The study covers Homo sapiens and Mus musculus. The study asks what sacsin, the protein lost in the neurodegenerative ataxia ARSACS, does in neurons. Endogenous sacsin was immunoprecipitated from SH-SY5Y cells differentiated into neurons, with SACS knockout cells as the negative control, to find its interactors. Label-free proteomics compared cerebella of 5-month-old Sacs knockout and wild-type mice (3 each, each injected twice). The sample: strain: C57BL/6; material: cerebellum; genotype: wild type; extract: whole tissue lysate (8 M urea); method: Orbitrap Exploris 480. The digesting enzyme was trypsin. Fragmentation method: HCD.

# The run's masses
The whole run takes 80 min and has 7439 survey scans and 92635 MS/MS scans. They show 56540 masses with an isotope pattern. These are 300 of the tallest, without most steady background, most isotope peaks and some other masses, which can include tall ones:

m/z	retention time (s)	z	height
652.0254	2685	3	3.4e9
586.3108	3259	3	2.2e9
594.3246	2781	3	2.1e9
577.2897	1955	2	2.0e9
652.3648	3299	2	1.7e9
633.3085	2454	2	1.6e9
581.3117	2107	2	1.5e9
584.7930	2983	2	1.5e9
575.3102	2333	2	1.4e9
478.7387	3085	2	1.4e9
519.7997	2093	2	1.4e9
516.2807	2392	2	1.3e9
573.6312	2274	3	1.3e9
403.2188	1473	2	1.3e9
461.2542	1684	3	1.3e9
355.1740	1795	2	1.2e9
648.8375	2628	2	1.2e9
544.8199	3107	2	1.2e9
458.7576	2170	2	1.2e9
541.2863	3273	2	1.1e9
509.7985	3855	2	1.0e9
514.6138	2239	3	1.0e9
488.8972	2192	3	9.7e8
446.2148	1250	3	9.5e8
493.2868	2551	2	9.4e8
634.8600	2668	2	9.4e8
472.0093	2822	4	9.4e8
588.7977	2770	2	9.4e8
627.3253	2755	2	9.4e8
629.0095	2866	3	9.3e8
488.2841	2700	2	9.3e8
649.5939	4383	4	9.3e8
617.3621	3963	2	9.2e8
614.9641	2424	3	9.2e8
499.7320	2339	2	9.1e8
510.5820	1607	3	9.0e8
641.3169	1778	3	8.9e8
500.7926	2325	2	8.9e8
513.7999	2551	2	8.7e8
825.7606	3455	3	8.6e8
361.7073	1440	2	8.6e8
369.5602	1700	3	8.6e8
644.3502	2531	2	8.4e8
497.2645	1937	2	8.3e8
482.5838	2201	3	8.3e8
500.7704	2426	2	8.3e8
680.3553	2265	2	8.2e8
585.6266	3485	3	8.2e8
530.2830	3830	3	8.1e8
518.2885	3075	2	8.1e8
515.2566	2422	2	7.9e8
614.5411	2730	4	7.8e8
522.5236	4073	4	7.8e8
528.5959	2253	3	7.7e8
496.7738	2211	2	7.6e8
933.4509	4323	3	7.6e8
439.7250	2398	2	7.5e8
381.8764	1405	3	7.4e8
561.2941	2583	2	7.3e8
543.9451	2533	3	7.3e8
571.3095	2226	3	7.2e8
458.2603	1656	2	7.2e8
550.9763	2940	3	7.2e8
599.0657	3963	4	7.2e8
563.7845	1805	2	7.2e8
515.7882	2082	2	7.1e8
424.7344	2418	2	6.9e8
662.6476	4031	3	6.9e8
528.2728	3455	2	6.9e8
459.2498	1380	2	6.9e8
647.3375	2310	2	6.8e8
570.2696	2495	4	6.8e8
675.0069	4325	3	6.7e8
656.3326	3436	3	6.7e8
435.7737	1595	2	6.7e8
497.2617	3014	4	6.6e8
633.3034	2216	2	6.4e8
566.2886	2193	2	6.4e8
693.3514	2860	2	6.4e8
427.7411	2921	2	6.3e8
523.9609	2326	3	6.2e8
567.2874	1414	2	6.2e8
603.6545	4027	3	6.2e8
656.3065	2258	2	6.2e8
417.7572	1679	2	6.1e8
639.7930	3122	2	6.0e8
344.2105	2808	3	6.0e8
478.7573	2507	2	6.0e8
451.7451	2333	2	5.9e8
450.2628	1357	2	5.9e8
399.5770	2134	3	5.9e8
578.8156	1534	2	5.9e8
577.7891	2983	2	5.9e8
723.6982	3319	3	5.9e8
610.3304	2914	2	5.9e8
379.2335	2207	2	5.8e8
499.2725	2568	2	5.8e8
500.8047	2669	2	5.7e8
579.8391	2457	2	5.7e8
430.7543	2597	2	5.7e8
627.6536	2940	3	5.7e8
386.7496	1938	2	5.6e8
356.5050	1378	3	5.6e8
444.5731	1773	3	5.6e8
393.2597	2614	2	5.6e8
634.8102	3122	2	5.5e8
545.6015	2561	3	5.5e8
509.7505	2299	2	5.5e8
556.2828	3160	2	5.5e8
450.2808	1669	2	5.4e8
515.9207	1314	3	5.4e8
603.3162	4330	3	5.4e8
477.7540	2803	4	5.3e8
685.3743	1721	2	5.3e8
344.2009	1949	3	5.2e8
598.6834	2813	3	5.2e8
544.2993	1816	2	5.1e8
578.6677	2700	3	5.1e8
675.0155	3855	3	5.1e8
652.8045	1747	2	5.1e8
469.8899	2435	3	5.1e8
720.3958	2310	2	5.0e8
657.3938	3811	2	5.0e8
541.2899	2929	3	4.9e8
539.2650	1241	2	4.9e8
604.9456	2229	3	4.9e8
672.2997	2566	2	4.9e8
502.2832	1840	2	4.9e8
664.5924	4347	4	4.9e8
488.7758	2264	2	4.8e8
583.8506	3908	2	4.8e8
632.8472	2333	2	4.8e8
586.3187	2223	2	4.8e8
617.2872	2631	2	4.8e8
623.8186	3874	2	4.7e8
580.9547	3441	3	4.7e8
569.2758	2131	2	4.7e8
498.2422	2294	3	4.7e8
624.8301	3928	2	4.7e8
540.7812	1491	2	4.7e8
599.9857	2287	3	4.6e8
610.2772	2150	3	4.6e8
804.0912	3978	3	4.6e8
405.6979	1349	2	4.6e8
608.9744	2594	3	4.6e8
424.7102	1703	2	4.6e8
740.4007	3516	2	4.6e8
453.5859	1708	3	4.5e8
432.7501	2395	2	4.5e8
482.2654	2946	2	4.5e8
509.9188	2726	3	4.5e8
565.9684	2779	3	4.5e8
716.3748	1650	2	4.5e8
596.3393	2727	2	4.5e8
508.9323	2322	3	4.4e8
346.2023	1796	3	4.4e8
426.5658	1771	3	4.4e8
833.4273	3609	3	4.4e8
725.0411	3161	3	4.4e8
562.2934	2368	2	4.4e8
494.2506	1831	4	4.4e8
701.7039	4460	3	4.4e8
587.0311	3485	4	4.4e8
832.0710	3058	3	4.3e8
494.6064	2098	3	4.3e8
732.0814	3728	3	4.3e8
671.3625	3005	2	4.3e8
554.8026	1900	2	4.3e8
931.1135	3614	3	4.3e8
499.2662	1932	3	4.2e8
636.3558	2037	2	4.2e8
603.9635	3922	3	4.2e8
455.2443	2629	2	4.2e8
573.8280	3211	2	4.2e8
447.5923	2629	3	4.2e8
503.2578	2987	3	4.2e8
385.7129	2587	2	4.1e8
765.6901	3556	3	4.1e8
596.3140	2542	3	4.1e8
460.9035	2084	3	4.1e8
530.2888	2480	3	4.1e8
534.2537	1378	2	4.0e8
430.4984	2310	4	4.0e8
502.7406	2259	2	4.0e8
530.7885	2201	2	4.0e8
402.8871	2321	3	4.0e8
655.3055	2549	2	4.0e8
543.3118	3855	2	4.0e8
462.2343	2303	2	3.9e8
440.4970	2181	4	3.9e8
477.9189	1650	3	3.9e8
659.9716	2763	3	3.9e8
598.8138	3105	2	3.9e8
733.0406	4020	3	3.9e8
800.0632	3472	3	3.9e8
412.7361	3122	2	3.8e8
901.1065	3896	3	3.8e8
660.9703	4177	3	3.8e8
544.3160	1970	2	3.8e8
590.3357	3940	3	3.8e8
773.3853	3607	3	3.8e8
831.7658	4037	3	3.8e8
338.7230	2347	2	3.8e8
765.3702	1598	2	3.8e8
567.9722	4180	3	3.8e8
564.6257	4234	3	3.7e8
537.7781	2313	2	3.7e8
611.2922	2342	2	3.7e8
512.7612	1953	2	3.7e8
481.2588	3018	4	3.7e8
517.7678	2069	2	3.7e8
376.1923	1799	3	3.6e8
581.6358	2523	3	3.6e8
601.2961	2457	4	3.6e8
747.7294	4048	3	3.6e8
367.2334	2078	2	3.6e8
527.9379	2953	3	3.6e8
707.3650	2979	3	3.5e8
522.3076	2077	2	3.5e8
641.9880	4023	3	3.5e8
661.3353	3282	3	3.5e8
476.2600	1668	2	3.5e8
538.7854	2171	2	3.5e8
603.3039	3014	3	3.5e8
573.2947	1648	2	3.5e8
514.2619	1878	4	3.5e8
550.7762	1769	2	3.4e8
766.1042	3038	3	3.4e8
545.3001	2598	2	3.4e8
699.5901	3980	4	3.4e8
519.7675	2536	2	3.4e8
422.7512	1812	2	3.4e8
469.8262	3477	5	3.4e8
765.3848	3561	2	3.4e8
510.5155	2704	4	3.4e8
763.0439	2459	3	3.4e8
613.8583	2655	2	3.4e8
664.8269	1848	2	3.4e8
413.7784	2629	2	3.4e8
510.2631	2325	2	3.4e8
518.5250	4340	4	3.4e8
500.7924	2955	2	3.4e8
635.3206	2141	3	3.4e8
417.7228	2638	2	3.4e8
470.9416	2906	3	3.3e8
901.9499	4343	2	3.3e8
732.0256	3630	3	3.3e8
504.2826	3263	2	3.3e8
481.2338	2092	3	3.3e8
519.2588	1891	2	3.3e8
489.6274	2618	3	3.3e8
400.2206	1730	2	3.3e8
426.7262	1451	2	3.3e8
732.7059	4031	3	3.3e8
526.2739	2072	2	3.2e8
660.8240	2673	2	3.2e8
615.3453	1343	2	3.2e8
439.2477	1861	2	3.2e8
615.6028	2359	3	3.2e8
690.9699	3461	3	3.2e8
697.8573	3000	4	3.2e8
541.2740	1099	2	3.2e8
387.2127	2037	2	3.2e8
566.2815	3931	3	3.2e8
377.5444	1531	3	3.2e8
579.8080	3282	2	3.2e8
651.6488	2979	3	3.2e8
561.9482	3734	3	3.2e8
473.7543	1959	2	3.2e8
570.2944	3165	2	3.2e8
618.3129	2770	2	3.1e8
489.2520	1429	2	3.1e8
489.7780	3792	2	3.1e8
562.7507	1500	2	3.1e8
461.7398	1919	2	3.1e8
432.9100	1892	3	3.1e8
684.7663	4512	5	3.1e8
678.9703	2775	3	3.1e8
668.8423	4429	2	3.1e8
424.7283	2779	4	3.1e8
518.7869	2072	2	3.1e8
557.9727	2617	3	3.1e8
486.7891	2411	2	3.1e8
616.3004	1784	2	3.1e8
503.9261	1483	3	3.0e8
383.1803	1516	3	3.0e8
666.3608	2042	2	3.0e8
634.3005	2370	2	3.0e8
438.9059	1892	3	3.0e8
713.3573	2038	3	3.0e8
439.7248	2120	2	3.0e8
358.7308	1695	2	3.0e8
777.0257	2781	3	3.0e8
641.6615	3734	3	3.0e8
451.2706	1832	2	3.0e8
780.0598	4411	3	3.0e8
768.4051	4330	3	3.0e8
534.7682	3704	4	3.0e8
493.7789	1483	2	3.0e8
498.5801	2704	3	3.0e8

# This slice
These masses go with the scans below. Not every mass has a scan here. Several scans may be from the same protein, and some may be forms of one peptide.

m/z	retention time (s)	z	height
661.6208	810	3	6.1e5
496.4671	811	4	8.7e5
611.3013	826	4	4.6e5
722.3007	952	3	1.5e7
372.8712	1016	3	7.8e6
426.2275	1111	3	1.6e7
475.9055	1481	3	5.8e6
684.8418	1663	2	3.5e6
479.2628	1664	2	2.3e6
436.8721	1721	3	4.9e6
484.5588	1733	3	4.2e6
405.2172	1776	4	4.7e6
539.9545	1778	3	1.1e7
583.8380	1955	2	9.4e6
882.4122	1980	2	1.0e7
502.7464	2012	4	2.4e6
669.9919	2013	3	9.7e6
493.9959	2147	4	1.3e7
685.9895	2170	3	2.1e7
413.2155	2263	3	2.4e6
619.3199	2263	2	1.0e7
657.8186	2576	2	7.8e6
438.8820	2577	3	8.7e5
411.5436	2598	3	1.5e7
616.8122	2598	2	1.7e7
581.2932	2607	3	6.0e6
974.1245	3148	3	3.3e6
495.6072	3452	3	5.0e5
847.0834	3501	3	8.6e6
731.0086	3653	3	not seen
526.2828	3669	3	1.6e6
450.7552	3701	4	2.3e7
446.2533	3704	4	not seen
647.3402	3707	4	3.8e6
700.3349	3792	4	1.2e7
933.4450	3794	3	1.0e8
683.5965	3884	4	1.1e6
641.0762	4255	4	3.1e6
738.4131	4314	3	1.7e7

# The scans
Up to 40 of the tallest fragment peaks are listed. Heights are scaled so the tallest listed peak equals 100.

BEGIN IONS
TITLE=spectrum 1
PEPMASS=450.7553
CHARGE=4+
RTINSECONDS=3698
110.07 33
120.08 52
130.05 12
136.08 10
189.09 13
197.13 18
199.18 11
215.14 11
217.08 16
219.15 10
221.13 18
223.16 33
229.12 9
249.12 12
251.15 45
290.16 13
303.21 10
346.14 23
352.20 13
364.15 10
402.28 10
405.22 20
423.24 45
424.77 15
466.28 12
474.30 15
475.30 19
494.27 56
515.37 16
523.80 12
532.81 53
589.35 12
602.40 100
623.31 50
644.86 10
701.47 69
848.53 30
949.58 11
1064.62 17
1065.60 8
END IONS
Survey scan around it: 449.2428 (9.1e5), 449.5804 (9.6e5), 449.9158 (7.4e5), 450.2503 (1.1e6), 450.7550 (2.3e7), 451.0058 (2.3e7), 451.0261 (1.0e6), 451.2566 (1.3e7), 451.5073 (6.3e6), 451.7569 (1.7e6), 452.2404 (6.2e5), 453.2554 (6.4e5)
Proposed sequence: HITAAEIDTFVSLVRK
Confidence: confident, 99%
Protein: Inositol 1,4,5-trisphosphate-gated calcium channel ITPR1 (Itpr1, P11881)
Ion assignments: 110.07 Imm-H; 120.08 Imm-F; 189.09 int DT-28; 197.13 int IT-18; 215.14 int IT; 217.08 int DT; 221.13 int TF-28; 223.16 a2; 229.12 int ID; 249.12 int TF; 251.15 b2; 303.21 y2; 346.14 int DTF-18; 352.20 b3; 364.15 int DTF; 402.28 y3; 405.22 b4-18; 423.24 b4; 424.77 y7(2+); 466.28 a5; 475.30 y8(2+); 494.27 b5; 515.37 y4; 523.80 y9-18(2+); 532.81 y9(2+); 589.35 y10(2+); 602.40 y5; 623.31 b6; 644.86 y11-18(2+); 701.47 y6; 848.53 y7; 949.58 y8; 1064.62 y9

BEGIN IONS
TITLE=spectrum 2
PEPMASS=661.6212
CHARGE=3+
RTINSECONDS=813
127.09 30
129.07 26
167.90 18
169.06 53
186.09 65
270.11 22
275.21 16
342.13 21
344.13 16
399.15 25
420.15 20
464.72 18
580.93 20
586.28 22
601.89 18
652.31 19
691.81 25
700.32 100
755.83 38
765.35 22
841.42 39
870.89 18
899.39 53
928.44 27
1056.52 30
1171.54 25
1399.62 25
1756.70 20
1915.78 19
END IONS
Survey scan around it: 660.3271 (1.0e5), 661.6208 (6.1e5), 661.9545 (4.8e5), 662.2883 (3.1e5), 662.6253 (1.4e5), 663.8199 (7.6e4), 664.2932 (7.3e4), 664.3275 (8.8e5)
Proposed sequence: GQGPDEPMDGASGENEHKK
Confidence: fairly confident, 90%
Protein: Inositol 1,4,5-trisphosphate-gated calcium channel ITPR1 (Itpr1, P11881)
Ion assignments: 129.07 int GA; 169.06 b2-17; 186.09 b2; 270.11 int GPD; 275.21 y2; 344.13 int PMD; 399.15 int GPDE; 464.72 y8(2+); 586.28 y11(2+); 691.81 y13-17(2+); 700.32 y13(2+); 755.83 y14-18(2+); 841.42 y7; 870.89 y16(2+); 899.39 y17(2+); 928.44 y8; 1056.52 y10; 1171.54 y11; 1399.62 y13

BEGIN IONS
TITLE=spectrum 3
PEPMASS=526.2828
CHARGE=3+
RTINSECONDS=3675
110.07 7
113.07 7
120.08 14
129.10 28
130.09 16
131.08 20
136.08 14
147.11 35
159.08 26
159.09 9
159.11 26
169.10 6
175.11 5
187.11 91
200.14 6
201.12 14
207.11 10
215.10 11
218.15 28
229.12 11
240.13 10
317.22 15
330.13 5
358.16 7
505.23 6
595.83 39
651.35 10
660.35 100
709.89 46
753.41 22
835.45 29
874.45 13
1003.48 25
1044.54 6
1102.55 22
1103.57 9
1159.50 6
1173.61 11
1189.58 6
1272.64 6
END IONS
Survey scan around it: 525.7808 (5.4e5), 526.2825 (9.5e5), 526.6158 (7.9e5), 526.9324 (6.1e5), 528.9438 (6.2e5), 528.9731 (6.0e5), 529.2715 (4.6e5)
Proposed sequence: ASVESCIRVLSDVAK
Confidence: confident, 99%
Protein: Inositol 1,4,5-trisphosphate-gated calcium channel ITPR1 (Itpr1, P11881)
Ion assignments: 129.10 y1-18; 130.09 y1-17; 131.08 a2; 147.11 y1; 159.08 b2; 159.11 y3(2+); 169.10 int SV-18; 187.11 int SV; 200.14 y2-18; 201.12 y2-17; 215.10 int DV; 218.15 y2; 229.12 int VE; 240.13 b3-18; 317.22 y3; 595.83 y11(2+); 651.35 y12-18(2+); 660.35 y12(2+); 709.89 y13(2+); 753.41 y14(2+)

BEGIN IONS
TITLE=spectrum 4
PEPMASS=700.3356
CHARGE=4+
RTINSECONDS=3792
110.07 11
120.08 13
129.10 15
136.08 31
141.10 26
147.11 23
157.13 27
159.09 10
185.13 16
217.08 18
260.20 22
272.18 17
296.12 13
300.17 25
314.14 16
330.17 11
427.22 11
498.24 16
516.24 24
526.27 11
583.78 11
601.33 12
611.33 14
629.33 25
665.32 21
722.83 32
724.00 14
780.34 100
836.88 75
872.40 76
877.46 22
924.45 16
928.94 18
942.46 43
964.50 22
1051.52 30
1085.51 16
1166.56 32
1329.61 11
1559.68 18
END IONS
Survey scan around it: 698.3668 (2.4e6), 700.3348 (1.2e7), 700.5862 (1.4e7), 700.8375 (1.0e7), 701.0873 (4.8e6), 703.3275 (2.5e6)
Proposed sequence: LWSEIPSEIAIDDYDSSGTSKDEIK
Confidence: confident, 99%
Protein: Inositol 1,4,5-trisphosphate-gated calcium channel ITPR1 (Itpr1, P11881)
Ion assignments: 129.10 y1-18; 136.08 Imm-Y; 147.11 y1; 157.13 int IA-28; 159.09 Imm-W; 185.13 int IA; 217.08 int SE; 260.20 y2; 272.18 a2; 296.12 int PSE-18; 300.17 b2; 314.14 int PSE; 330.17 int SEI; 427.22 int SEIP; 498.24 b4-18; 516.24 b4; 526.27 y10(2+); 583.78 y11(2+); 601.33 a5; 611.33 b5-18; 629.33 b5; 665.32 y12(2+); 722.83 y13(2+); 724.00 y20(3+); 780.34 y14(2+); 836.88 y15(2+); 872.40 y16(2+); 877.46 y8; 924.45 b8-18; 928.94 y17(2+); 942.46 b8; 964.50 y9; 1051.52 y10; 1085.51 y20(2+); 1166.56 y11; 1329.61 y12; 1559.68 y14

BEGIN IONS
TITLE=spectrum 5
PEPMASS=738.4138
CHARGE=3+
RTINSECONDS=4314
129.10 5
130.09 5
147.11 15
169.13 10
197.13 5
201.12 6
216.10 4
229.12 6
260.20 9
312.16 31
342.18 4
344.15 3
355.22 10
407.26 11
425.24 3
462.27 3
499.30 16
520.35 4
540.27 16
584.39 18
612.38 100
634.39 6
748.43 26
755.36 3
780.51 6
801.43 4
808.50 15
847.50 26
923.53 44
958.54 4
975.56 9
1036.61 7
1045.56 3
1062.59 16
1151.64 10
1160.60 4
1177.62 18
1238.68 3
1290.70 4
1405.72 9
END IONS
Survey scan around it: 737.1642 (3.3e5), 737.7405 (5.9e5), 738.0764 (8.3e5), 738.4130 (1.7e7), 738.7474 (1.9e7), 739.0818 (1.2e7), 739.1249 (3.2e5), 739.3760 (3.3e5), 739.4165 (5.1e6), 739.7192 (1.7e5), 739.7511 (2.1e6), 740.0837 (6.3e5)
Proposed sequence: SRAIAIPVDLDSQVNNLFLK
Confidence: confident, 99%
Protein: Inositol 1,4,5-trisphosphate-gated calcium channel ITPR1 (Itpr1, P11881)
Ion assignments: 129.10 y1-18; 130.09 y1-17; 147.11 y1; 169.13 int PV-28; 197.13 int PV; 201.12 int DL-28; 216.10 int SQ; 229.12 int DL; 260.20 y2; 312.16 int PVD; 342.18 int QVN; 344.15 int DLD; 355.22 b7(2+); 407.26 y3; 425.24 int IPVD; 462.27 b9(2+); 499.30 b5; 520.35 y4; 540.27 int PVDLD; 584.39 a6; 612.38 b6; 634.39 y5; 748.43 y6; 780.51 a8; 801.43 y14(2+); 808.50 b8; 847.50 y7; 923.53 b9; 958.54 y8-17; 975.56 y8; 1036.61 b10; 1045.56 y9-17; 1062.59 y9; 1151.64 b11; 1160.60 y10-17; 1177.62 y10; 1238.68 b12; 1290.70 y11; 1405.72 y12

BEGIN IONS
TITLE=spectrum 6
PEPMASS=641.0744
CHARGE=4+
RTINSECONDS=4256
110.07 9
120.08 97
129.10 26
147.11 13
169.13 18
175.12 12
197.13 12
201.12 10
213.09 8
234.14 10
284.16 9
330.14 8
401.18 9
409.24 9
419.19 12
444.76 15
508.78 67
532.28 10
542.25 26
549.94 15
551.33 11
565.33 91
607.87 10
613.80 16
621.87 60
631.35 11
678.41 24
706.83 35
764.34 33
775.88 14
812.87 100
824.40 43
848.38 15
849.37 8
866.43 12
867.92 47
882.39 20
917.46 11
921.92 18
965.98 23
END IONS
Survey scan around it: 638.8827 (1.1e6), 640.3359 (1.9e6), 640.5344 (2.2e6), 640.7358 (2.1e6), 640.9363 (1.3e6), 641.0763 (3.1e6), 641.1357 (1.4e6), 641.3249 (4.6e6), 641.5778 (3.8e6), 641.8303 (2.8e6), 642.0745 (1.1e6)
Proposed sequence: EAFAIVPVSPAEVRDLDFANDASK
Confidence: fairly confident, 90%
Protein: Inositol 1,4,5-trisphosphate-gated calcium channel ITPR1 (Itpr1, P11881)
Ion assignments: 120.08 Imm-F; 129.10 y1-18; 147.11 y1; 234.14 y2; 284.16 int PVS; 330.14 b3-18; 401.18 b4-18; 419.19 b4; 532.28 b5; 549.94 y15(3+); 631.35 b6; 775.88 y14(2+); 824.40 y15(2+); 849.37 y8-18; 867.92 y16(2+); 917.46 y17(2+); 965.98 y18(2+)

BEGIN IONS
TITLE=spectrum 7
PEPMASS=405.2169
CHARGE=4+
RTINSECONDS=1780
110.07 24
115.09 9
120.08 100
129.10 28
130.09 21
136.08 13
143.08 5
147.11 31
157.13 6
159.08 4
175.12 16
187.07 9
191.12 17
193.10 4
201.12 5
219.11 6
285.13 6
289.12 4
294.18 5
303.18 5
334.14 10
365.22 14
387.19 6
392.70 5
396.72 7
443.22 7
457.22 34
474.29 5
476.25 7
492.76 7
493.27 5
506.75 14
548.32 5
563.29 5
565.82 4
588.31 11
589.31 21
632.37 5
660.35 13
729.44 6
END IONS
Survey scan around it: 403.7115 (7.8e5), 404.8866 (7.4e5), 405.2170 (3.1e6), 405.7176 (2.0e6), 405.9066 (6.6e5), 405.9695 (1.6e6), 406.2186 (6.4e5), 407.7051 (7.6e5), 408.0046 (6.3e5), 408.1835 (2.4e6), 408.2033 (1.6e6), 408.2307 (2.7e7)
Proposed sequence: HFSQRQEVLQAFK
Confidence: confident, 99%
Protein: Inositol 1,4,5-trisphosphate-gated calcium channel ITPR1 (Itpr1, P11881)
Ion assignments: 110.07 Imm-H; 120.08 Imm-F; 129.10 y1-18; 130.09 y1-17; 147.11 y1; 191.12 int AF-28; 219.11 int AF; 285.13 b2; 294.18 y2; 365.22 y3; 392.70 b6(2+); 457.22 b7(2+); 476.25 y4-17; 506.75 b8(2+); 563.29 b9(2+)

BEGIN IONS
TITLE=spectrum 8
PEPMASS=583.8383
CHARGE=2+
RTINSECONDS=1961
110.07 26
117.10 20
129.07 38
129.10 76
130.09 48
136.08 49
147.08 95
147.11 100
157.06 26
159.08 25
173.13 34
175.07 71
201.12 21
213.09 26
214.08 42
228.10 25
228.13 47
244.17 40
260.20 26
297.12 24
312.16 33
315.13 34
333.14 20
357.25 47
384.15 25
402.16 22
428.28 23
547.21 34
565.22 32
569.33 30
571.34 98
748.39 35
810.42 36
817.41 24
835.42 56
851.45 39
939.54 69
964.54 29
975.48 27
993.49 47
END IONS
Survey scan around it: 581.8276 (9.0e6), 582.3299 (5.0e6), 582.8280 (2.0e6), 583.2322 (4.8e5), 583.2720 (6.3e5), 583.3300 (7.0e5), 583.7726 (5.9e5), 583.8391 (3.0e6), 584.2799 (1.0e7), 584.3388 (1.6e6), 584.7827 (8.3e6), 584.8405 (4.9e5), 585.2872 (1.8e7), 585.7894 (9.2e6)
Proposed sequence: VQFNHIAPLK
Confidence: confident, 99%
Protein: Contactin-associated protein-like 2 (Cntnap2, Q9CPW0)
Ion assignments: 110.07 Imm-H; 129.10 y1-18; 130.09 y1-17; 147.11 y1; 228.13 b2; 260.20 y2; 357.25 y3; 428.28 y4; 810.42 b7; 939.54 y8

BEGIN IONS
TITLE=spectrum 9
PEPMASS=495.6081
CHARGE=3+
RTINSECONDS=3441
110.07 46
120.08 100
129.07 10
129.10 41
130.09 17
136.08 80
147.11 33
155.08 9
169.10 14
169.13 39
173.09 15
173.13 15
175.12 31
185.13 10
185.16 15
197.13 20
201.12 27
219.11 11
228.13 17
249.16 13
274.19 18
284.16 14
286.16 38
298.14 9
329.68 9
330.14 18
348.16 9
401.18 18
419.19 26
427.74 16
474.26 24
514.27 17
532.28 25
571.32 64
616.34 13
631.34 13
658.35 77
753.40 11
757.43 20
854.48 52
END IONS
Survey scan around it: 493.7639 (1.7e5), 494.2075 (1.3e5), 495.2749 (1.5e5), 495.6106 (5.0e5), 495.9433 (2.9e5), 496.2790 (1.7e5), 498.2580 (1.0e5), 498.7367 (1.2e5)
Relative to scan 6, the neutral mass is about 1076.47 Da lighter. Shared peaks include scan 6's b4, b5 and b6. Shifted by that mass, divided by the ion's charge: scan 6's y15(2+) to 286.16 (y5(2+) here), y16(2+) to 329.68 (y6(2+) here), y18(2+) to 427.74 (y8(2+) here).
Proposed sequence: EAFAIVPVSPAEVR
Confidence: confident, 99%
Protein: Inositol 1,4,5-trisphosphate-gated calcium channel ITPR1 (Itpr1, P11881)
Ion assignments: 120.08 Imm-F; 169.10 int PA; 169.13 int VP-28; 173.09 a2; 175.12 y1; 185.13 int AI; 197.13 int VP; 219.11 int AF; 274.19 y2; 284.16 int PVS; 286.16 y5(2+); 298.14 int PAE; 329.68 y6(2+); 330.14 b3-18; 348.16 b3; 401.18 b4-18; 419.19 b4; 427.74 y8(2+); 474.26 y4; 514.27 b5-18; 532.28 b5; 571.32 y5; 631.34 b6; 658.35 y6; 757.43 y7; 854.48 y8

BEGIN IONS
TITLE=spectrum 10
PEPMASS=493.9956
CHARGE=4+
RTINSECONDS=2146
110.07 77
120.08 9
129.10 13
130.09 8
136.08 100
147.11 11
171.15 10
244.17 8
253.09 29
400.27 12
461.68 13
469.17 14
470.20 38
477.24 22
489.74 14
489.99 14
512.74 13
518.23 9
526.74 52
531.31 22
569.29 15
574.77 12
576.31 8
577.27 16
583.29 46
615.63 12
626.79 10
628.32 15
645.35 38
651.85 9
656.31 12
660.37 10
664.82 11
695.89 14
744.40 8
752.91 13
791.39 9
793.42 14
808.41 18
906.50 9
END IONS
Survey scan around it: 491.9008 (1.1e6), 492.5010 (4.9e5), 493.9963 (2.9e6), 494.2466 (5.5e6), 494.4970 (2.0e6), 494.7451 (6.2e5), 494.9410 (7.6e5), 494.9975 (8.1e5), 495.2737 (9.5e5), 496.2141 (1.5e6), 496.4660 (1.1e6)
Proposed sequence: HDSENAERILYNMRPK
Confidence: confident, 99%
Protein: Inositol 1,4,5-trisphosphate-gated calcium channel ITPR1 (Itpr1, P11881)
Ion assignments: 110.07 Imm-H; 129.10 y1-18; 130.09 y1-17; 136.08 Imm-Y; 147.11 y1; 244.17 y2; 253.09 b2; 400.27 y3; 461.68 b8-17(2+); 469.17 b4; 470.20 b8(2+); 489.74 p-17(4+); 489.99 p-17(4+) iso1; 518.23 b9-17(2+); 526.74 b9(2+); 531.31 y4; 574.77 b10-17(2+); 577.27 b14(3+); 583.29 b10(2+); 628.32 y5-17; 645.35 y5; 651.85 y10-17(2+); 660.37 y10(2+); 664.82 b11(2+); 695.89 y11(2+); 744.40 y12-17(2+); 752.91 y12(2+); 791.39 y6-17; 808.41 y6
Probably mixed in: SQIHDIVLVGGSTR, charge 3, m/z 494.61; its peaks: 477.24 y5; 576.31 y6; 793.42 b7; 906.50 b8

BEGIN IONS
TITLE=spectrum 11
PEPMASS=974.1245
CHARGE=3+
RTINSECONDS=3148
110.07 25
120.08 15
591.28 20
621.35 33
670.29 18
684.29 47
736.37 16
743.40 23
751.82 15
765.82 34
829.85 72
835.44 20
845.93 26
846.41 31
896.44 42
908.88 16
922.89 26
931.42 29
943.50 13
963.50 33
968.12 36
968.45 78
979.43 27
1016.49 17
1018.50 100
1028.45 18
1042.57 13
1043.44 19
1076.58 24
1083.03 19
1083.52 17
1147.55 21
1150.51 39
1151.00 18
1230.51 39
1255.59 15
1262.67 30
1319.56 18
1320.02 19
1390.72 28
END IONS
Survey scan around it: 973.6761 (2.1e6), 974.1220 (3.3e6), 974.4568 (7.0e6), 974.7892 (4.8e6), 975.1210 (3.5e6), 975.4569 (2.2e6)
Proposed sequence: RGGAGGWSPSDSDHYQWLQVDFGNRK
Confidence: fairly confident, 90%
Protein: Contactin-associated protein-like 2 (Cntnap2, Q9CPW0)
Ion assignments: 110.07 Imm-H; 120.08 Imm-F; 621.35 y5; 684.29 b14(2+); 736.37 y6; 765.82 b15(2+); 829.85 b16(2+); 835.44 y7; 845.93 y13(2+); 922.89 b17(2+); 963.50 y8; 968.12 p-18(3+); 968.45 p-17(3+); 979.43 b18(2+); 1028.45 b11; 1076.58 y9; 1150.51 b21(2+); 1230.51 b13; 1262.67 y10; 1390.72 y11

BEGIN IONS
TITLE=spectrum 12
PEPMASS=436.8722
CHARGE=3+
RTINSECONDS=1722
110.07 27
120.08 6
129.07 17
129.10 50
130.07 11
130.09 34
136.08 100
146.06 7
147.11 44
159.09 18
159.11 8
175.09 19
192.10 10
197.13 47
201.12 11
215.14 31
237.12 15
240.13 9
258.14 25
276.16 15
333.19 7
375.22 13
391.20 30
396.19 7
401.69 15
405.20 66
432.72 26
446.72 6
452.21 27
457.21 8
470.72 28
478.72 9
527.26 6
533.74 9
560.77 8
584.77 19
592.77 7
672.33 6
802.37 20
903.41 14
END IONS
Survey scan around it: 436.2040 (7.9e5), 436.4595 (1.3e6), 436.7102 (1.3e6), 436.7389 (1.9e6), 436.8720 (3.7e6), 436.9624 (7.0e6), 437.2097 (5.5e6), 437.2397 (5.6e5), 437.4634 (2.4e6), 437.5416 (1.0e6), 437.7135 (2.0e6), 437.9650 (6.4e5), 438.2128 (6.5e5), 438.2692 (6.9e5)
Proposed sequence: EIYTSNHMWK
Confidence: confident, 99%
Protein: Inositol 1,4,5-trisphosphate-gated calcium channel ITPR1 (Itpr1, P11881)
Ion assignments: 110.07 Imm-H; 129.10 y1-18; 130.09 y1-17; 136.08 Imm-Y; 147.11 y1; 159.09 Imm-W; 215.14 a2; 333.19 y2; 401.69 y6(2+); 452.21 y7(2+); 533.74 y8(2+); 802.37 y6; 903.41 y7

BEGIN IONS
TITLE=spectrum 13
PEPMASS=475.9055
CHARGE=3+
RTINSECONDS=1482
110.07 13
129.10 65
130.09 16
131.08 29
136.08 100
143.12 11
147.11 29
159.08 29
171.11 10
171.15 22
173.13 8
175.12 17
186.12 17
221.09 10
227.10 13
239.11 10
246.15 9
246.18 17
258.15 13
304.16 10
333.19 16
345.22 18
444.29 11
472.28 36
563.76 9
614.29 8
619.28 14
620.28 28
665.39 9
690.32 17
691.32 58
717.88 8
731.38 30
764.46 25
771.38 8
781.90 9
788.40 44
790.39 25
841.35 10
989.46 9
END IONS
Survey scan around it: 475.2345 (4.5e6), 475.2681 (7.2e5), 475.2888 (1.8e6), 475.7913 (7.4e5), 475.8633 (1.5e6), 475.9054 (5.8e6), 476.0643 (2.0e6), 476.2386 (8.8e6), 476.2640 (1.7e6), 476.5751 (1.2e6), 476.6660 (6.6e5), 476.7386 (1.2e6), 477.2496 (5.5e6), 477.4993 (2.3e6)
Proposed sequence: VVTHEDC(cam)IPEVK
Confidence: confident, 99%
Protein: Inositol 1,4,5-trisphosphate-gated calcium channel ITPR1 (Itpr1, P11881)
Ion assignments: 110.07 Imm-H; 129.10 y1-18; 130.09 y1-17; 147.11 y1; 171.15 a2; 246.18 y2; 472.28 y4; 563.76 y9(2+); 614.29 y10(2+); 841.35 b7; 989.46 y8

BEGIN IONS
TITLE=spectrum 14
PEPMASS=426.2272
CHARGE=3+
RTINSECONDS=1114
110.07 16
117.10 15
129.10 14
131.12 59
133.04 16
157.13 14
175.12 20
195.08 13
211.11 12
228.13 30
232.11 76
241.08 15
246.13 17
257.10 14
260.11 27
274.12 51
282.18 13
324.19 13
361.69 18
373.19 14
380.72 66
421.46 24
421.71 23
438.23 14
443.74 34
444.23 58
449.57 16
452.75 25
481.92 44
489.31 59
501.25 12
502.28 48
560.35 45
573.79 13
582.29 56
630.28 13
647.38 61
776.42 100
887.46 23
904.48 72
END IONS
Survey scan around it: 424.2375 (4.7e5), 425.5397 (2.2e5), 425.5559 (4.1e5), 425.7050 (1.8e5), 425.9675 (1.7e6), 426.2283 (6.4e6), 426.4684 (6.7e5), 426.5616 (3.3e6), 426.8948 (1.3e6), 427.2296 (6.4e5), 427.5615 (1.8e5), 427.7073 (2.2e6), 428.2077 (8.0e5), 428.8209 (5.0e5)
Proposed sequence: LC(cam)VQESASVRK
Confidence: confident, 99%
Protein: Inositol 1,4,5-trisphosphate-gated calcium channel ITPR1 (Itpr1, P11881)
Ion assignments: 129.10 y1-18; 133.04 Imm-C(cam); 228.13 int VQ; 232.11 int C(cam)V-28; 246.13 a2; 260.11 int C(cam)V; 274.12 b2; 324.19 y6(2+); 373.19 b3; 443.74 y8-18(2+); 444.23 y8-17(2+); 452.75 y8(2+); 489.31 y4; 502.28 y9(2+); 560.35 y5; 582.29 y10(2+); 630.28 b5; 647.38 y6; 776.42 y7; 887.46 y8-17; 904.48 y8

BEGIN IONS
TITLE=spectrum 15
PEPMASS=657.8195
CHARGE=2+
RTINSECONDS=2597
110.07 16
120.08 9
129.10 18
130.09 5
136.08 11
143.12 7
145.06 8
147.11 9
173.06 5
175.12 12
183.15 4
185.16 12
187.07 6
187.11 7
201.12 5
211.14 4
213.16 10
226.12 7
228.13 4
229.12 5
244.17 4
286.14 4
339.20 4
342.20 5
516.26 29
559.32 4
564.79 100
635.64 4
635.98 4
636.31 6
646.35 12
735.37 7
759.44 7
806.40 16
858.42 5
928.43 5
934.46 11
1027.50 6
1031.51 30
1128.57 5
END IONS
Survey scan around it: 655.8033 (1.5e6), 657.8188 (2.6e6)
Proposed sequence: ADPPQAMNALMR
Confidence: confident, 99%
Protein: Interleukin enhancer-binding factor 3 (Ilf3, Q9Z1X4)
Ion assignments: 175.12 y1; 187.07 b2; 226.12 int PQ; 516.26 y9(2+); 564.79 y10(2+); 735.37 y6; 806.40 y7; 934.46 y8; 1031.51 y9; 1128.57 y10

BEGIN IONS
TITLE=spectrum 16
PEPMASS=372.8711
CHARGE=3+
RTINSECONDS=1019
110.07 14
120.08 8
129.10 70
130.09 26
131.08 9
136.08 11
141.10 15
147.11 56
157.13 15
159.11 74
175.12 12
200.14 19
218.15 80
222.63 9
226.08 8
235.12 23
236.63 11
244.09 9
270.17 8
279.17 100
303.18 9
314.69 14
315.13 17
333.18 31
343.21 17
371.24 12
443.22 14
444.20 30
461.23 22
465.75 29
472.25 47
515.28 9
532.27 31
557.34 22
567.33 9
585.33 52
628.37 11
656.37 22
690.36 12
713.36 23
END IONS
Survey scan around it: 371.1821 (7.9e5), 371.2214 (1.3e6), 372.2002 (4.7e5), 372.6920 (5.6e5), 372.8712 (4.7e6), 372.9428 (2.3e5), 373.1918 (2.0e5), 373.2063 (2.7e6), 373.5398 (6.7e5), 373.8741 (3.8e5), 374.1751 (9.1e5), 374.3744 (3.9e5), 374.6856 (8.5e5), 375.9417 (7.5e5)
Proposed sequence: SVRELAQDAK
Confidence: confident, 99%
Protein: Inositol 1,4,5-trisphosphate-gated calcium channel ITPR1 (Itpr1, P11881)
Ion assignments: 129.10 y1-18; 130.09 y1-17; 147.11 y1; 159.11 a2; 200.14 y2-18; 218.15 y2; 236.63 b4(2+); 244.09 int QD; 315.13 int AQD; 333.18 y3; 343.21 b3; 443.22 y4-18; 461.23 y4; 465.75 y8(2+); 472.25 b4; 515.28 y9(2+); 532.27 y5; 557.34 a5; 567.33 b5-18; 585.33 b5; 628.37 a6; 656.37 b6

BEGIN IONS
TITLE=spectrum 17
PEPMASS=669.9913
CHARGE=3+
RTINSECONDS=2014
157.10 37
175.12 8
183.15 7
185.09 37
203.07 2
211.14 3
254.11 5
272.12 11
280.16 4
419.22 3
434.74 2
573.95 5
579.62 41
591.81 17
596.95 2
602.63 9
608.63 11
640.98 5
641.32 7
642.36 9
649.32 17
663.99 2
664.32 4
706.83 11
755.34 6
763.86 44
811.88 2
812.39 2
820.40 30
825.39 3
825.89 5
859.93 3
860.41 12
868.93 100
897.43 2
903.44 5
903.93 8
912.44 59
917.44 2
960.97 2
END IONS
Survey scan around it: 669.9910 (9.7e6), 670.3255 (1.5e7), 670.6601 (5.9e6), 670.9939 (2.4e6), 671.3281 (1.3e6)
Proposed sequence: SPSPLNDDQWHRVTAER
Confidence: confident, 99%
Protein: Contactin-associated protein-like 2 (Cntnap2, Q9CPW0)
Ion assignments: 157.10 a2; 175.12 y1; 183.15 int PL-28; 185.09 b2; 211.14 int PL; 254.11 b3-18; 272.12 b3; 434.74 y7(2+); 579.62 y14(3+); 591.81 y9(2+); 608.63 y15(3+); 640.98 y16(3+); 641.32 y16(3+) iso1; 649.32 y10(2+); 663.99 p-18(3+); 664.32 p-17(3+); 706.83 y11(2+); 755.34 y12-17(2+); 763.86 y12(2+); 811.88 y13-17(2+); 820.40 y13(2+); 859.93 y14-18(2+); 860.41 y14-17(2+); 868.93 y14(2+); 903.44 y15-18(2+); 903.93 y15-17(2+); 912.44 y15(2+); 960.97 y16(2+)

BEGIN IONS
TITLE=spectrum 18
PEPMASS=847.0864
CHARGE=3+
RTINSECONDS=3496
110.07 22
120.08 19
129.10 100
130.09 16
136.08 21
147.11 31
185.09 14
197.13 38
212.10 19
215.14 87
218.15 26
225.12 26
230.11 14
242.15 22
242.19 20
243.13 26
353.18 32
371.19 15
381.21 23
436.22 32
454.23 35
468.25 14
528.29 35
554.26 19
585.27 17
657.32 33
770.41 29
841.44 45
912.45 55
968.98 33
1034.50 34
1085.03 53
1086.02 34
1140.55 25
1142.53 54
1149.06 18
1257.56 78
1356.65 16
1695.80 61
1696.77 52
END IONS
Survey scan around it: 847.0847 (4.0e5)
Proposed sequence: ELQTMLKPGGQVDGDEALEFYAK
Confidence: confident, 99%
Protein: Inositol 1,4,5-trisphosphate-gated calcium channel ITPR1 (Itpr1, P11881)
Ion assignments: 120.08 Imm-F; 129.10 y1-18; 130.09 y1-17; 136.08 Imm-Y; 147.11 y1; 212.10 int PGG; 215.14 a2; 218.15 y2; 225.12 b2-18; 230.11 int QT; 242.15 int LQ; 242.19 int LK; 243.13 b2; 353.18 b3-18; 371.19 b3; 381.21 y3; 454.23 b4-18; 528.29 y4; 554.26 int PGGQVD; 585.27 b5-18; 657.32 y5; 770.41 y6; 841.44 y7; 912.45 y17(2+); 968.98 y18(2+); 1034.50 y19(2+); 1085.03 y20(2+); 1140.55 y21-17(2+); 1142.53 y10; 1149.06 y21(2+); 1257.56 y11; 1356.65 y12; 1695.80 y16

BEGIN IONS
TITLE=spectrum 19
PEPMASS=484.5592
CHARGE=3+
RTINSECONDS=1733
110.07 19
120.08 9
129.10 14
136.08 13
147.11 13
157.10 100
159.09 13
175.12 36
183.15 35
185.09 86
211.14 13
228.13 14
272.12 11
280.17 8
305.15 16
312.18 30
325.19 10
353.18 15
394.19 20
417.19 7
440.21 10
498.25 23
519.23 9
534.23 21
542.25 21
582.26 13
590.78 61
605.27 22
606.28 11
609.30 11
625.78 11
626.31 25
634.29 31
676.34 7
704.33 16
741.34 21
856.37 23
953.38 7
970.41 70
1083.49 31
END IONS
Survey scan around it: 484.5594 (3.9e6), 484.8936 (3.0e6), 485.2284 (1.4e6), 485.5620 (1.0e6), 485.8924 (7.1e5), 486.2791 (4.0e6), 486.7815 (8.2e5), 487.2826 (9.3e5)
Relative to scan 17, this peptide measures about 556.30 Da lighter. Recurring here: that scan's b2, b3 and y1. Shifted by that mass, divided by the ion's charge: scan 17's y13(2+) to 542.25 (y8(2+) here), y14(2+) to 590.78 (y9(2+) here), y14(3+) to 394.19 (y9(3+) here), y15(2+) to 634.29 (y10(2+) here).
Proposed sequence: SPSPLNDDQWHR
Confidence: confident, 99%
Protein: Contactin-associated protein-like 2 (Cntnap2, Q9CPW0)
Ion assignments: 110.07 Imm-H; 157.10 a2; 159.09 Imm-W; 175.12 y1; 183.15 int PL-28; 185.09 b2; 211.14 int PL; 228.13 int LN; 272.12 b3; 305.15 y4-17(2+); 312.18 y2; 325.19 int PLN; 394.19 y9(3+); 440.21 int PLND; 498.25 y3; 542.25 y8(2+); 582.26 y9-17(2+); 590.78 y9(2+); 625.78 y10-17(2+); 626.31 y4; 634.29 y10(2+); 741.34 y5; 856.37 y6; 953.38 y7-17; 970.41 y7; 1083.49 y8

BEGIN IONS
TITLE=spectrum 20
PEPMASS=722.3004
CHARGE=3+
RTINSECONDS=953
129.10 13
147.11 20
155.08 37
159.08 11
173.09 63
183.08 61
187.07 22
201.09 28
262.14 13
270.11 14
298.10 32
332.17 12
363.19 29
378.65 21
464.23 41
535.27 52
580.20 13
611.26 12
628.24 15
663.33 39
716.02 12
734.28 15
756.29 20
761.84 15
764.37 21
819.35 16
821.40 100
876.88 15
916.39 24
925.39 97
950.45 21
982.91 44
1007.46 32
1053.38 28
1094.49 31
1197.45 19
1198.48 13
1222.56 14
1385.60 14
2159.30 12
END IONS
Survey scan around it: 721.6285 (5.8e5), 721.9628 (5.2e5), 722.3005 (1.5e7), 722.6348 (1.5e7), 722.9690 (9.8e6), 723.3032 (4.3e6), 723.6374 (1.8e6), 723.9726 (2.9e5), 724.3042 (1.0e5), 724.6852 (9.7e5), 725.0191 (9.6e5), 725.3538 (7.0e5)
Proposed sequence: EADPDDHYQSGEGTQATTDK
Confidence: confident, 99%
Protein: Inositol 1,4,5-trisphosphate-gated calcium channel ITPR1 (Itpr1, P11881)
Ion assignments: 129.10 y1-18; 147.11 y1; 159.08 int GT; 173.09 a2; 183.08 b2-18; 187.07 int AD; 201.09 b2; 262.14 y2; 298.10 b3-18; 332.17 y6(2+); 363.19 y3; 464.23 y4; 535.27 y5; 663.33 y6; 756.29 int PDDHYQ; 761.84 y14(2+); 764.37 y7; 819.35 y15(2+); 821.40 y8; 876.88 y16(2+); 916.39 y17-18(2+); 925.39 y17(2+); 950.45 y9; 982.91 y18(2+); 1007.46 y10; 1053.38 b9-18; 1094.49 y11; 1197.45 b11-18; 1222.56 y12; 1385.60 y13

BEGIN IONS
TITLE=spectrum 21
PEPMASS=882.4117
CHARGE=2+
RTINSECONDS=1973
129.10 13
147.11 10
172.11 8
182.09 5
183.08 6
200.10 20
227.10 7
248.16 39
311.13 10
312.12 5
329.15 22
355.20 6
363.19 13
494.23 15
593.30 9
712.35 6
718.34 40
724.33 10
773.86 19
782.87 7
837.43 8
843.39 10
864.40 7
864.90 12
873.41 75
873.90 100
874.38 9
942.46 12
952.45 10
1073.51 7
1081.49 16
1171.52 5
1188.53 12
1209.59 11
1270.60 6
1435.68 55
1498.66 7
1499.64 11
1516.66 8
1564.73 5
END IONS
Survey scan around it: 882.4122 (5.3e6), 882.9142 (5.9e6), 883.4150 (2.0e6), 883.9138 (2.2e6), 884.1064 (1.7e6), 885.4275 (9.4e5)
Proposed sequence: QAEPEKEDIMVMDTK
Confidence: confident, 99%
Protein: Inositol 1,4,5-trisphosphate-gated calcium channel ITPR1 (Itpr1, P11881)
Ion assignments: 129.10 y1-18; 147.11 y1; 172.11 a2; 182.09 b2-18; 183.08 b2-17; 200.10 b2; 227.10 int EP; 248.16 y2; 311.13 b3-18; 312.12 b3-17; 329.15 b3; 355.20 int PEK; 363.19 y3; 494.23 y4; 593.30 y5; 712.35 int PEKEDI; 718.34 y12(2+); 724.33 y6; 773.86 y13-18(2+); 782.87 y13(2+); 837.43 y7; 873.41 p-18(2+); 873.90 p-17(2+); 952.45 y8; 1081.49 y9; 1171.52 b10; 1209.59 y10; 1270.60 b11; 1435.68 y12; 1498.66 b13-18; 1499.64 b13-17; 1516.66 b13; 1564.73 y13

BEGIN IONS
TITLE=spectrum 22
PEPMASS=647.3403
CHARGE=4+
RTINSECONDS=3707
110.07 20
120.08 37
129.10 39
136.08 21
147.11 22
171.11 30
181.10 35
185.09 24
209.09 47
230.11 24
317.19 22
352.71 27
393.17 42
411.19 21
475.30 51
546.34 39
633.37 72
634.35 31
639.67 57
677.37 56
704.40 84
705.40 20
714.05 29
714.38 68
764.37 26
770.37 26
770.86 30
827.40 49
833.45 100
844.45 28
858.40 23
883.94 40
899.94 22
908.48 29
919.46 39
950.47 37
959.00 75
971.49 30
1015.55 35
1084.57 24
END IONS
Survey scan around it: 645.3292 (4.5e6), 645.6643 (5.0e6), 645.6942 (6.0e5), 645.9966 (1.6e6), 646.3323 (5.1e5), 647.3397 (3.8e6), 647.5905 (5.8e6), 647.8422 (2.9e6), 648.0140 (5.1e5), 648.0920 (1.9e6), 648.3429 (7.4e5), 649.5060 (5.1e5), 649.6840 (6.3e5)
Proposed sequence: EPTTQITEEVRDQLLEASAATRK
Confidence: fairly confident, 90%
Protein: Inositol 1,4,5-trisphosphate-gated calcium channel ITPR1 (Itpr1, P11881)
Ion assignments: 129.10 y1-18; 147.11 y1; 209.09 b2-18; 230.11 int TQ; 317.19 y6(2+); 352.71 y7(2+); 411.19 b4-18; 475.30 y4; 546.34 y5; 633.37 y6; 639.67 y17(3+); 677.37 y18(3+); 704.40 y7; 764.37 b13(2+); 833.45 y8; 908.48 y16(2+); 959.00 y17(2+); 1015.55 y18(2+)

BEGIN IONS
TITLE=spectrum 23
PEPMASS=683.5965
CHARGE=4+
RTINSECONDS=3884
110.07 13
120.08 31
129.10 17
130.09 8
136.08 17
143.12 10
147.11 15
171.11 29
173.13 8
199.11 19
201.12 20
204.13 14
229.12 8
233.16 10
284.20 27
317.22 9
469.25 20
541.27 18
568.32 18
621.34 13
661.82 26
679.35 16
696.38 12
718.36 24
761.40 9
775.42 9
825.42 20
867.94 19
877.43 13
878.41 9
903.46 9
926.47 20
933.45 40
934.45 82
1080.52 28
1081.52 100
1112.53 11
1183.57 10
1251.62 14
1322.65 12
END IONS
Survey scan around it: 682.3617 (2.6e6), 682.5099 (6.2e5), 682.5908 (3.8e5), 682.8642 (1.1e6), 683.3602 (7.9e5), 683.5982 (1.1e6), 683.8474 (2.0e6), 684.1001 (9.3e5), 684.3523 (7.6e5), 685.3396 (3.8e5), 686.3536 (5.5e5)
Proposed sequence: PTVEELYRNYGILADATEQVGQHK
Confidence: confident, 99%
Protein: Apoptosis inhibitor 5 (Api5, O35841)
Ion assignments: 110.07 Imm-H; 129.10 y1-18; 130.09 y1-17; 136.08 Imm-Y; 147.11 y1; 171.11 a2; 199.11 b2; 469.25 y4; 568.32 y5; 661.82 b11(2+); 679.35 p-17(4+); 696.38 y6; 718.36 b12(2+); 825.42 y7; 867.94 b15(2+); 903.46 b16(2+); 926.47 y8; 1112.53 y10; 1183.57 y11; 1322.65 b11
Probably mixed in: LGIFGDTEDVLGK, charge 2, m/z 682.36; its peaks: 204.13 y2; 317.22 y3; 761.40 y7; 933.45 y9; 1080.52 y10

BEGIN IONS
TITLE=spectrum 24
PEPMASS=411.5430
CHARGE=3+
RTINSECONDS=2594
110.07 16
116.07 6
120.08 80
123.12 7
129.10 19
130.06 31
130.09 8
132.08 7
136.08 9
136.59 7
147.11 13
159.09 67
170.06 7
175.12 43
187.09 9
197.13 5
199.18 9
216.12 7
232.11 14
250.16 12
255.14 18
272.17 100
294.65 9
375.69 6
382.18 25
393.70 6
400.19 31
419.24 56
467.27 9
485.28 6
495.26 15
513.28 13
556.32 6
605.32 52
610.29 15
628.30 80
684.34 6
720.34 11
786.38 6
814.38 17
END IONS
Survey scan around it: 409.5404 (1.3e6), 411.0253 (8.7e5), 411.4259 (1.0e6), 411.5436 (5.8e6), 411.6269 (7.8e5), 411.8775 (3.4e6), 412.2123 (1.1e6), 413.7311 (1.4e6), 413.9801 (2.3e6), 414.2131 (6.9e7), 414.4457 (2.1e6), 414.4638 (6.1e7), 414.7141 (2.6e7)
Proposed sequence: ERNLDWFPR
Confidence: confident, 99%
Protein: Inositol 1,4,5-trisphosphate-gated calcium channel ITPR1 (Itpr1, P11881)
Ion assignments: 120.08 Imm-F; 136.59 y2(2+); 159.09 Imm-W; 175.12 y1; 255.14 y2-17; 272.17 y2; 294.65 y4-17(2+); 382.18 b3-18; 400.19 b3; 419.24 y3; 485.28 a4; 495.26 b4-18; 513.28 b4; 605.32 y4; 610.29 b5-18; 628.30 b5; 720.34 y5; 814.38 b6

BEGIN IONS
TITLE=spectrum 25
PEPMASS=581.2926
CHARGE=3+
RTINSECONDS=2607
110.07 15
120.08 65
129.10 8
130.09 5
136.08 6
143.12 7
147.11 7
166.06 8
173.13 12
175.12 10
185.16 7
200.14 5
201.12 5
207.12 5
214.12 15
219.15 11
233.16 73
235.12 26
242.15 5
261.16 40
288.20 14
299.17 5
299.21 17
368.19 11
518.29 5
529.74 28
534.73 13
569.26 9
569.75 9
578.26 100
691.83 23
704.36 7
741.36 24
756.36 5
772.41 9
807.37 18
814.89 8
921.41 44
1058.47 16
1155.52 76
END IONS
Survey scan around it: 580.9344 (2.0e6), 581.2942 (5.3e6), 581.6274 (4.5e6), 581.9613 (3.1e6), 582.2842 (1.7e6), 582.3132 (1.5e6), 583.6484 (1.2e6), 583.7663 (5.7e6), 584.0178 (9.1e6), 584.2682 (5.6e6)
Proposed sequence: LGTEREGGEEPLGIER
Confidence: doubtful, 30%
Runners-up: LQDRKSEEFSNFNK - doubtful, 15%
Protein: Paralemmin-3 (PALM3, A6NDB9, Homo sapiens), if the peptide is right
Ion assignments (first sequence): 143.12 a2; 175.12 y1; 529.74 b10(2+); 569.26 b11-18(2+); 569.75 b11-17(2+); 578.26 b11(2+); 814.89 y15(2+); 1058.47 b10; 1155.52 b11

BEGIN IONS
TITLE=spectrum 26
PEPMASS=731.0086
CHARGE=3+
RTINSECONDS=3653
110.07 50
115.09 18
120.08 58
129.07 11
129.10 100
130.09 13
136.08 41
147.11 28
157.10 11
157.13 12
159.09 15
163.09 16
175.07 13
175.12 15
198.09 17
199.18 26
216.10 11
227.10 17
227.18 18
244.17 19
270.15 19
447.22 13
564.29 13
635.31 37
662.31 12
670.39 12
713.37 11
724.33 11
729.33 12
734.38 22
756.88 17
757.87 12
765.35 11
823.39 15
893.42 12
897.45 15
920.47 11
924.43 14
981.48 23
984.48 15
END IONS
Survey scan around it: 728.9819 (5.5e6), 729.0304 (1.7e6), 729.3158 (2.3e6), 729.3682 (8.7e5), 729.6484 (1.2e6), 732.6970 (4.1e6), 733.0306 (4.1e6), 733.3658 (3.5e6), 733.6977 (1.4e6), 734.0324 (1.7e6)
Proposed sequence: VKDSTEYTGPESYVAEM(ox)IR
Confidence: fairly confident, 90%
Protein: Inositol 1,4,5-trisphosphate-gated calcium channel ITPR1 (Itpr1, P11881)
Ion assignments: 136.08 Imm-Y; 175.12 y1; 564.29 y4; 635.31 y5; 670.39 y6-64; 729.33 b13(2+); 734.38 y6; 823.39 b7; 897.45 y7; 924.43 b8; 984.48 y8

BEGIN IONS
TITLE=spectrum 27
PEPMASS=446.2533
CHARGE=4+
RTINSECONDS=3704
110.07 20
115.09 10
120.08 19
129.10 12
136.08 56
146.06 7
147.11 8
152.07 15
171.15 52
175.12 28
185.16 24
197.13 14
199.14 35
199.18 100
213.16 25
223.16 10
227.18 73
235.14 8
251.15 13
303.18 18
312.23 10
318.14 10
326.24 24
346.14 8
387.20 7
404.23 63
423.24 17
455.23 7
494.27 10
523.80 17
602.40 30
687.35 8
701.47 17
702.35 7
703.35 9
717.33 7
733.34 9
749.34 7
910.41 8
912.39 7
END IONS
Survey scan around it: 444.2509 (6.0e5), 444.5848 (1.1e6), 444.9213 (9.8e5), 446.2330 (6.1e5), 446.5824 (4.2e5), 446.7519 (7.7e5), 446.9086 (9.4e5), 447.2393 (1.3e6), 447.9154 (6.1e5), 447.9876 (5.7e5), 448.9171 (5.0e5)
Proposed sequence: HITAAEIDT(-h2o)FVSLVRK
Confidence: doubtful, 30%
Runners-up: HITAAEID(-h2o)TFVSLVRK - doubtful, 10%
Protein: Inositol 1,4,5-trisphosphate-gated calcium channel ITPR1 (Itpr1, P11881), if the peptide is right
Ion assignments (first sequence): 110.07 Imm-H; 120.08 Imm-F; 129.10 y1-18; 147.11 y1; 223.16 a2; 251.15 b2; 423.24 b4; 494.27 b5; 523.80 y9(2+); 602.40 y5; 701.47 y6

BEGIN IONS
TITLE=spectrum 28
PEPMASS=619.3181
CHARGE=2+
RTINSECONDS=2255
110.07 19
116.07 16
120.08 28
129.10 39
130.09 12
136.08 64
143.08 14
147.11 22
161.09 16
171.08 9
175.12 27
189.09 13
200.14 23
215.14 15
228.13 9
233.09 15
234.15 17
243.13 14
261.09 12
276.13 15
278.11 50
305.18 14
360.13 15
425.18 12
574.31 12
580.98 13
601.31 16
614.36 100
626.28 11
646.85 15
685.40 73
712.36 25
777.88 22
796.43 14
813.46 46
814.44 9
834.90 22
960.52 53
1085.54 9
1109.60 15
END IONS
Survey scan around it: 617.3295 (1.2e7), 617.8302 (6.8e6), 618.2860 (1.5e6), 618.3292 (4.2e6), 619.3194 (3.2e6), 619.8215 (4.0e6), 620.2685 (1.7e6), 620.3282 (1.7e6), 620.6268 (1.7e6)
Proposed sequence: YNFQAPAVTAR
Confidence: confident, 99%
Protein: Contactin-associated protein-like 2 (Cntnap2, Q9CPW0)
Ion assignments: 120.08 Imm-F; 136.08 Imm-Y; 175.12 y1; 261.09 b2-17; 276.13 int FQ; 278.11 b2; 425.18 b3; 614.36 y6; 685.40 y7; 796.43 y8-17; 813.46 y8; 960.52 y9

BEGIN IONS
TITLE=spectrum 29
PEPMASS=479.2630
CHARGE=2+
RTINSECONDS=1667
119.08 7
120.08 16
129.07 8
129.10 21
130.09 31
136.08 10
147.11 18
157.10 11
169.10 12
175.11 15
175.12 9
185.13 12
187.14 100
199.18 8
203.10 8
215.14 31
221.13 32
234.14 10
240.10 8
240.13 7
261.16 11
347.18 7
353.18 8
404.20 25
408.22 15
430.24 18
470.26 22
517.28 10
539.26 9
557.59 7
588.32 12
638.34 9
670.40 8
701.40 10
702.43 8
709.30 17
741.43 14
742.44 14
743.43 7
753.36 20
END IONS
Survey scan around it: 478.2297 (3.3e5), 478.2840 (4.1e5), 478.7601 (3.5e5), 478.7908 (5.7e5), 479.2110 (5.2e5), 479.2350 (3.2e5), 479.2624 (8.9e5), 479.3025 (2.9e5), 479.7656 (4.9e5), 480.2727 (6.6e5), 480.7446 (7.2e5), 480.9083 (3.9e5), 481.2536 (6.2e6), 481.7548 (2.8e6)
Proposed sequence: QQLAIGPCK
Confidence: confident, 99%
Protein: Arf-GAP with GTPase, ANK repeat and PH domain-containing protein 3 (Agap3, Q8VHH5)
Ion assignments: 129.10 y1-18; 130.09 y1-17; 147.11 y1; 240.10 b2-17; 347.18 y3; 353.18 b3-17; 404.20 y4; 470.26 p-18(2+); 517.28 y5; 588.32 y6; 701.40 y7

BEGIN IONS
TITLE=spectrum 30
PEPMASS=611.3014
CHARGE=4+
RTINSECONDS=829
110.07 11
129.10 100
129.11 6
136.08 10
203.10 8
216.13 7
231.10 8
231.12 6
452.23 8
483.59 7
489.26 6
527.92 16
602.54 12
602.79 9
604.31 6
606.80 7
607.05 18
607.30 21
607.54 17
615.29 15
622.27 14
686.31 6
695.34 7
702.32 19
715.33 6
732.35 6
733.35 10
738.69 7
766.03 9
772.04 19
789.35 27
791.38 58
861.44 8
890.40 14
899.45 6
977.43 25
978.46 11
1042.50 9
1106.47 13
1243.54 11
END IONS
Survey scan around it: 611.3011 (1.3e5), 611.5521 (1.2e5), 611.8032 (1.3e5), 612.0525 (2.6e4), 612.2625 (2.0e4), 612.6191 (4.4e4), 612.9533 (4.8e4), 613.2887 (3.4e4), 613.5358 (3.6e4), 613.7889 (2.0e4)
Proposed sequence: KTEEGTSKPLKHESTSSYNYR
Confidence: confident, 99%
Protein: Inositol 1,4,5-trisphosphate-gated calcium channel ITPR1 (Itpr1, P11881)
Ion assignments: 110.07 Imm-H; 129.11 Imm-R; 136.08 Imm-Y; 203.10 int TE-28; 216.13 int SK; 231.10 int TE; 452.23 y3; 489.26 b13(3+); 527.92 y13(3+); 606.80 p-18(4+); 607.05 p-17(4+); 607.30 p-17(4+) iso1; 615.29 y4; 622.27 y10(2+); 686.31 y11(2+); 695.34 y18(3+); 702.32 y5; 715.33 b7-18; 733.35 b7; 772.04 y20(3+); 789.35 y6; 791.38 y13(2+); 861.44 b8; 890.40 y7; 977.43 y8; 1042.50 y18(2+); 1106.47 y9; 1243.54 y10

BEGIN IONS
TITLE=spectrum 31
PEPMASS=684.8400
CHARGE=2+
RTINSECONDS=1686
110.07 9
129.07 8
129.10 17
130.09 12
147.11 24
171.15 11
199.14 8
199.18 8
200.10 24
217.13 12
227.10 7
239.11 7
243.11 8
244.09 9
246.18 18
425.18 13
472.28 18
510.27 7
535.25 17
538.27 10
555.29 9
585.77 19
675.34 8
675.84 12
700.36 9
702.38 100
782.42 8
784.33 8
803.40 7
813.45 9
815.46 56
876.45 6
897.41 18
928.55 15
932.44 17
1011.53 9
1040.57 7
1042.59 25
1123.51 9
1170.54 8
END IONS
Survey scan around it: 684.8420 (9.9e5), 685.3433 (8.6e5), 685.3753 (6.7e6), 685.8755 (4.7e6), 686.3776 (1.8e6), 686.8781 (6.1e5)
Relative to scan 13, this peptide measures about 57.03 Da lighter. Shared peaks include scan 13's y1, y2 and y4. Moved by the same mass, divided by the ion's charge: scan 13's b7 to 784.33, y8 to 932.44, y9(2+) to 535.25, y10(2+) to 585.77.
Proposed sequence: VVTHEDCIPEVK
Confidence: fairly confident, 90%
Protein: Inositol 1,4,5-trisphosphate-gated calcium channel ITPR1 (Itpr1, P11881)
Ion assignments: 110.07 Imm-H; 129.10 y1-18; 130.09 y1-17; 147.11 y1; 171.15 a2; 199.14 b2; 246.18 y2; 472.28 y4; 535.25 y9(2+); 585.77 y10(2+); 675.84 p-18(2+); 784.33 b7; 803.40 y7; 897.41 b8; 932.44 y8; 1123.51 b10; 1170.54 y10

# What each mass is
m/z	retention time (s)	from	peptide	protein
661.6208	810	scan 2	GQGPDEPMDGASGENEHKK	Itpr1
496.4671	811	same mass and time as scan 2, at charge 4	GQGPDEPMDGASGENEHKK	Itpr1
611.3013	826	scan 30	KTEEGTSKPLKHESTSSYNYR	Itpr1
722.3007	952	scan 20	EADPDDHYQSGEGTQATTDK	Itpr1
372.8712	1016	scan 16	SVRELAQDAK	Itpr1
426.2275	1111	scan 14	LC(cam)VQESASVRK	Itpr1
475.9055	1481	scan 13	VVTHEDC(cam)IPEVK	Itpr1
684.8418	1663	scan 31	VVTHEDCIPEVK	Itpr1
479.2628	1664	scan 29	QQLAIGPCK	Agap3
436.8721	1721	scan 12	EIYTSNHMWK	Itpr1
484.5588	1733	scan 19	SPSPLNDDQWHR	Cntnap2
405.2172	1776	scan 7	HFSQRQEVLQAFK	Itpr1
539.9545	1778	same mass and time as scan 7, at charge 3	HFSQRQEVLQAFK	Itpr1
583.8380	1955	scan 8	VQFNHIAPLK	Cntnap2
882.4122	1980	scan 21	QAEPEKEDIMVMDTK	Itpr1
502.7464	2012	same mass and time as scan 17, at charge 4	SPSPLNDDQWHRVTAER	Cntnap2
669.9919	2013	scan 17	SPSPLNDDQWHRVTAER	Cntnap2
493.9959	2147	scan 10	HDSENAERILYNMRPK	Itpr1
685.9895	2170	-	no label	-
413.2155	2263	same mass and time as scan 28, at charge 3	YNFQAPAVTAR	Cntnap2
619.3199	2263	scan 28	YNFQAPAVTAR	Cntnap2
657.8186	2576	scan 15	ADPPQAMNALMR	Ilf3
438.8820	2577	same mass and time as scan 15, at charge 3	ADPPQAMNALMR	Ilf3
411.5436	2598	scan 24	ERNLDWFPR	Itpr1
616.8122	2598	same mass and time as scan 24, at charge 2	ERNLDWFPR	Itpr1
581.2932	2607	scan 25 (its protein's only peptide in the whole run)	LGTEREGGEEPLGIER (only a guess)	PALM3, if the peptide is right (rests on one peptide)
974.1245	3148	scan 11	RGGAGGWSPSDSDHYQWLQVDFGNRK	Cntnap2
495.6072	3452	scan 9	EAFAIVPVSPAEVR	Itpr1
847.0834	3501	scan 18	ELQTMLKPGGQVDGDEALEFYAK	Itpr1
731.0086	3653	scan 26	VKDSTEYTGPESYVAEM(ox)IR	Itpr1
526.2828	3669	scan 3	ASVESCIRVLSDVAK	Itpr1
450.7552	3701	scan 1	HITAAEIDTFVSLVRK	Itpr1
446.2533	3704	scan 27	HITAAEIDT(-h2o)FVSLVRK (only a guess)	Itpr1, if the peptide is right
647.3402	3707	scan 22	EPTTQITEEVRDQLLEASAATRK	Itpr1
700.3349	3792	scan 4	LWSEIPSEIAIDDYDSSGTSKDEIK	Itpr1
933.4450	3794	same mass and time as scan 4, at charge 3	LWSEIPSEIAIDDYDSSGTSKDEIK	Itpr1
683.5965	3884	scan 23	PTVEELYRNYGILADATEQVGQHK	Api5
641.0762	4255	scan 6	EAFAIVPVSPAEVRDLDFANDASK	Itpr1
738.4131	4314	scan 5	SRAIAIPVDLDSQVNNLFLK	Itpr1

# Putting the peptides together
- Scans 1, 2, 3, 4, 5, 6, 7, 9, 10, 12, 13, 14, 16, 18, 20, 21, 22, 24, 26, 30 and 31: 20 peptides of Inositol 1,4,5-trisphosphate-gated calcium channel ITPR1 (Itpr1, P11881). These scans cover residues 428-451, 609-624, 711-720, 806-830, 957-971, 1086-1098, 1136-1174, 1186-1196, 1408-1419, 1439-1448, 1530-1564, 1902-1924, 1932-1951, 2103-2118, 2168-2190 and 2649-2676 of its 2749 residues. Scan 27 may belong here too.
- Scans 8, 11, 17, 19 and 28: 5 peptides of Contactin-associated protein-like 2 (Cntnap2, Q9CPW0). These scans cover residues 68-93, 873-889, 1017-1027 and 1183-1192 of its 1332 residues.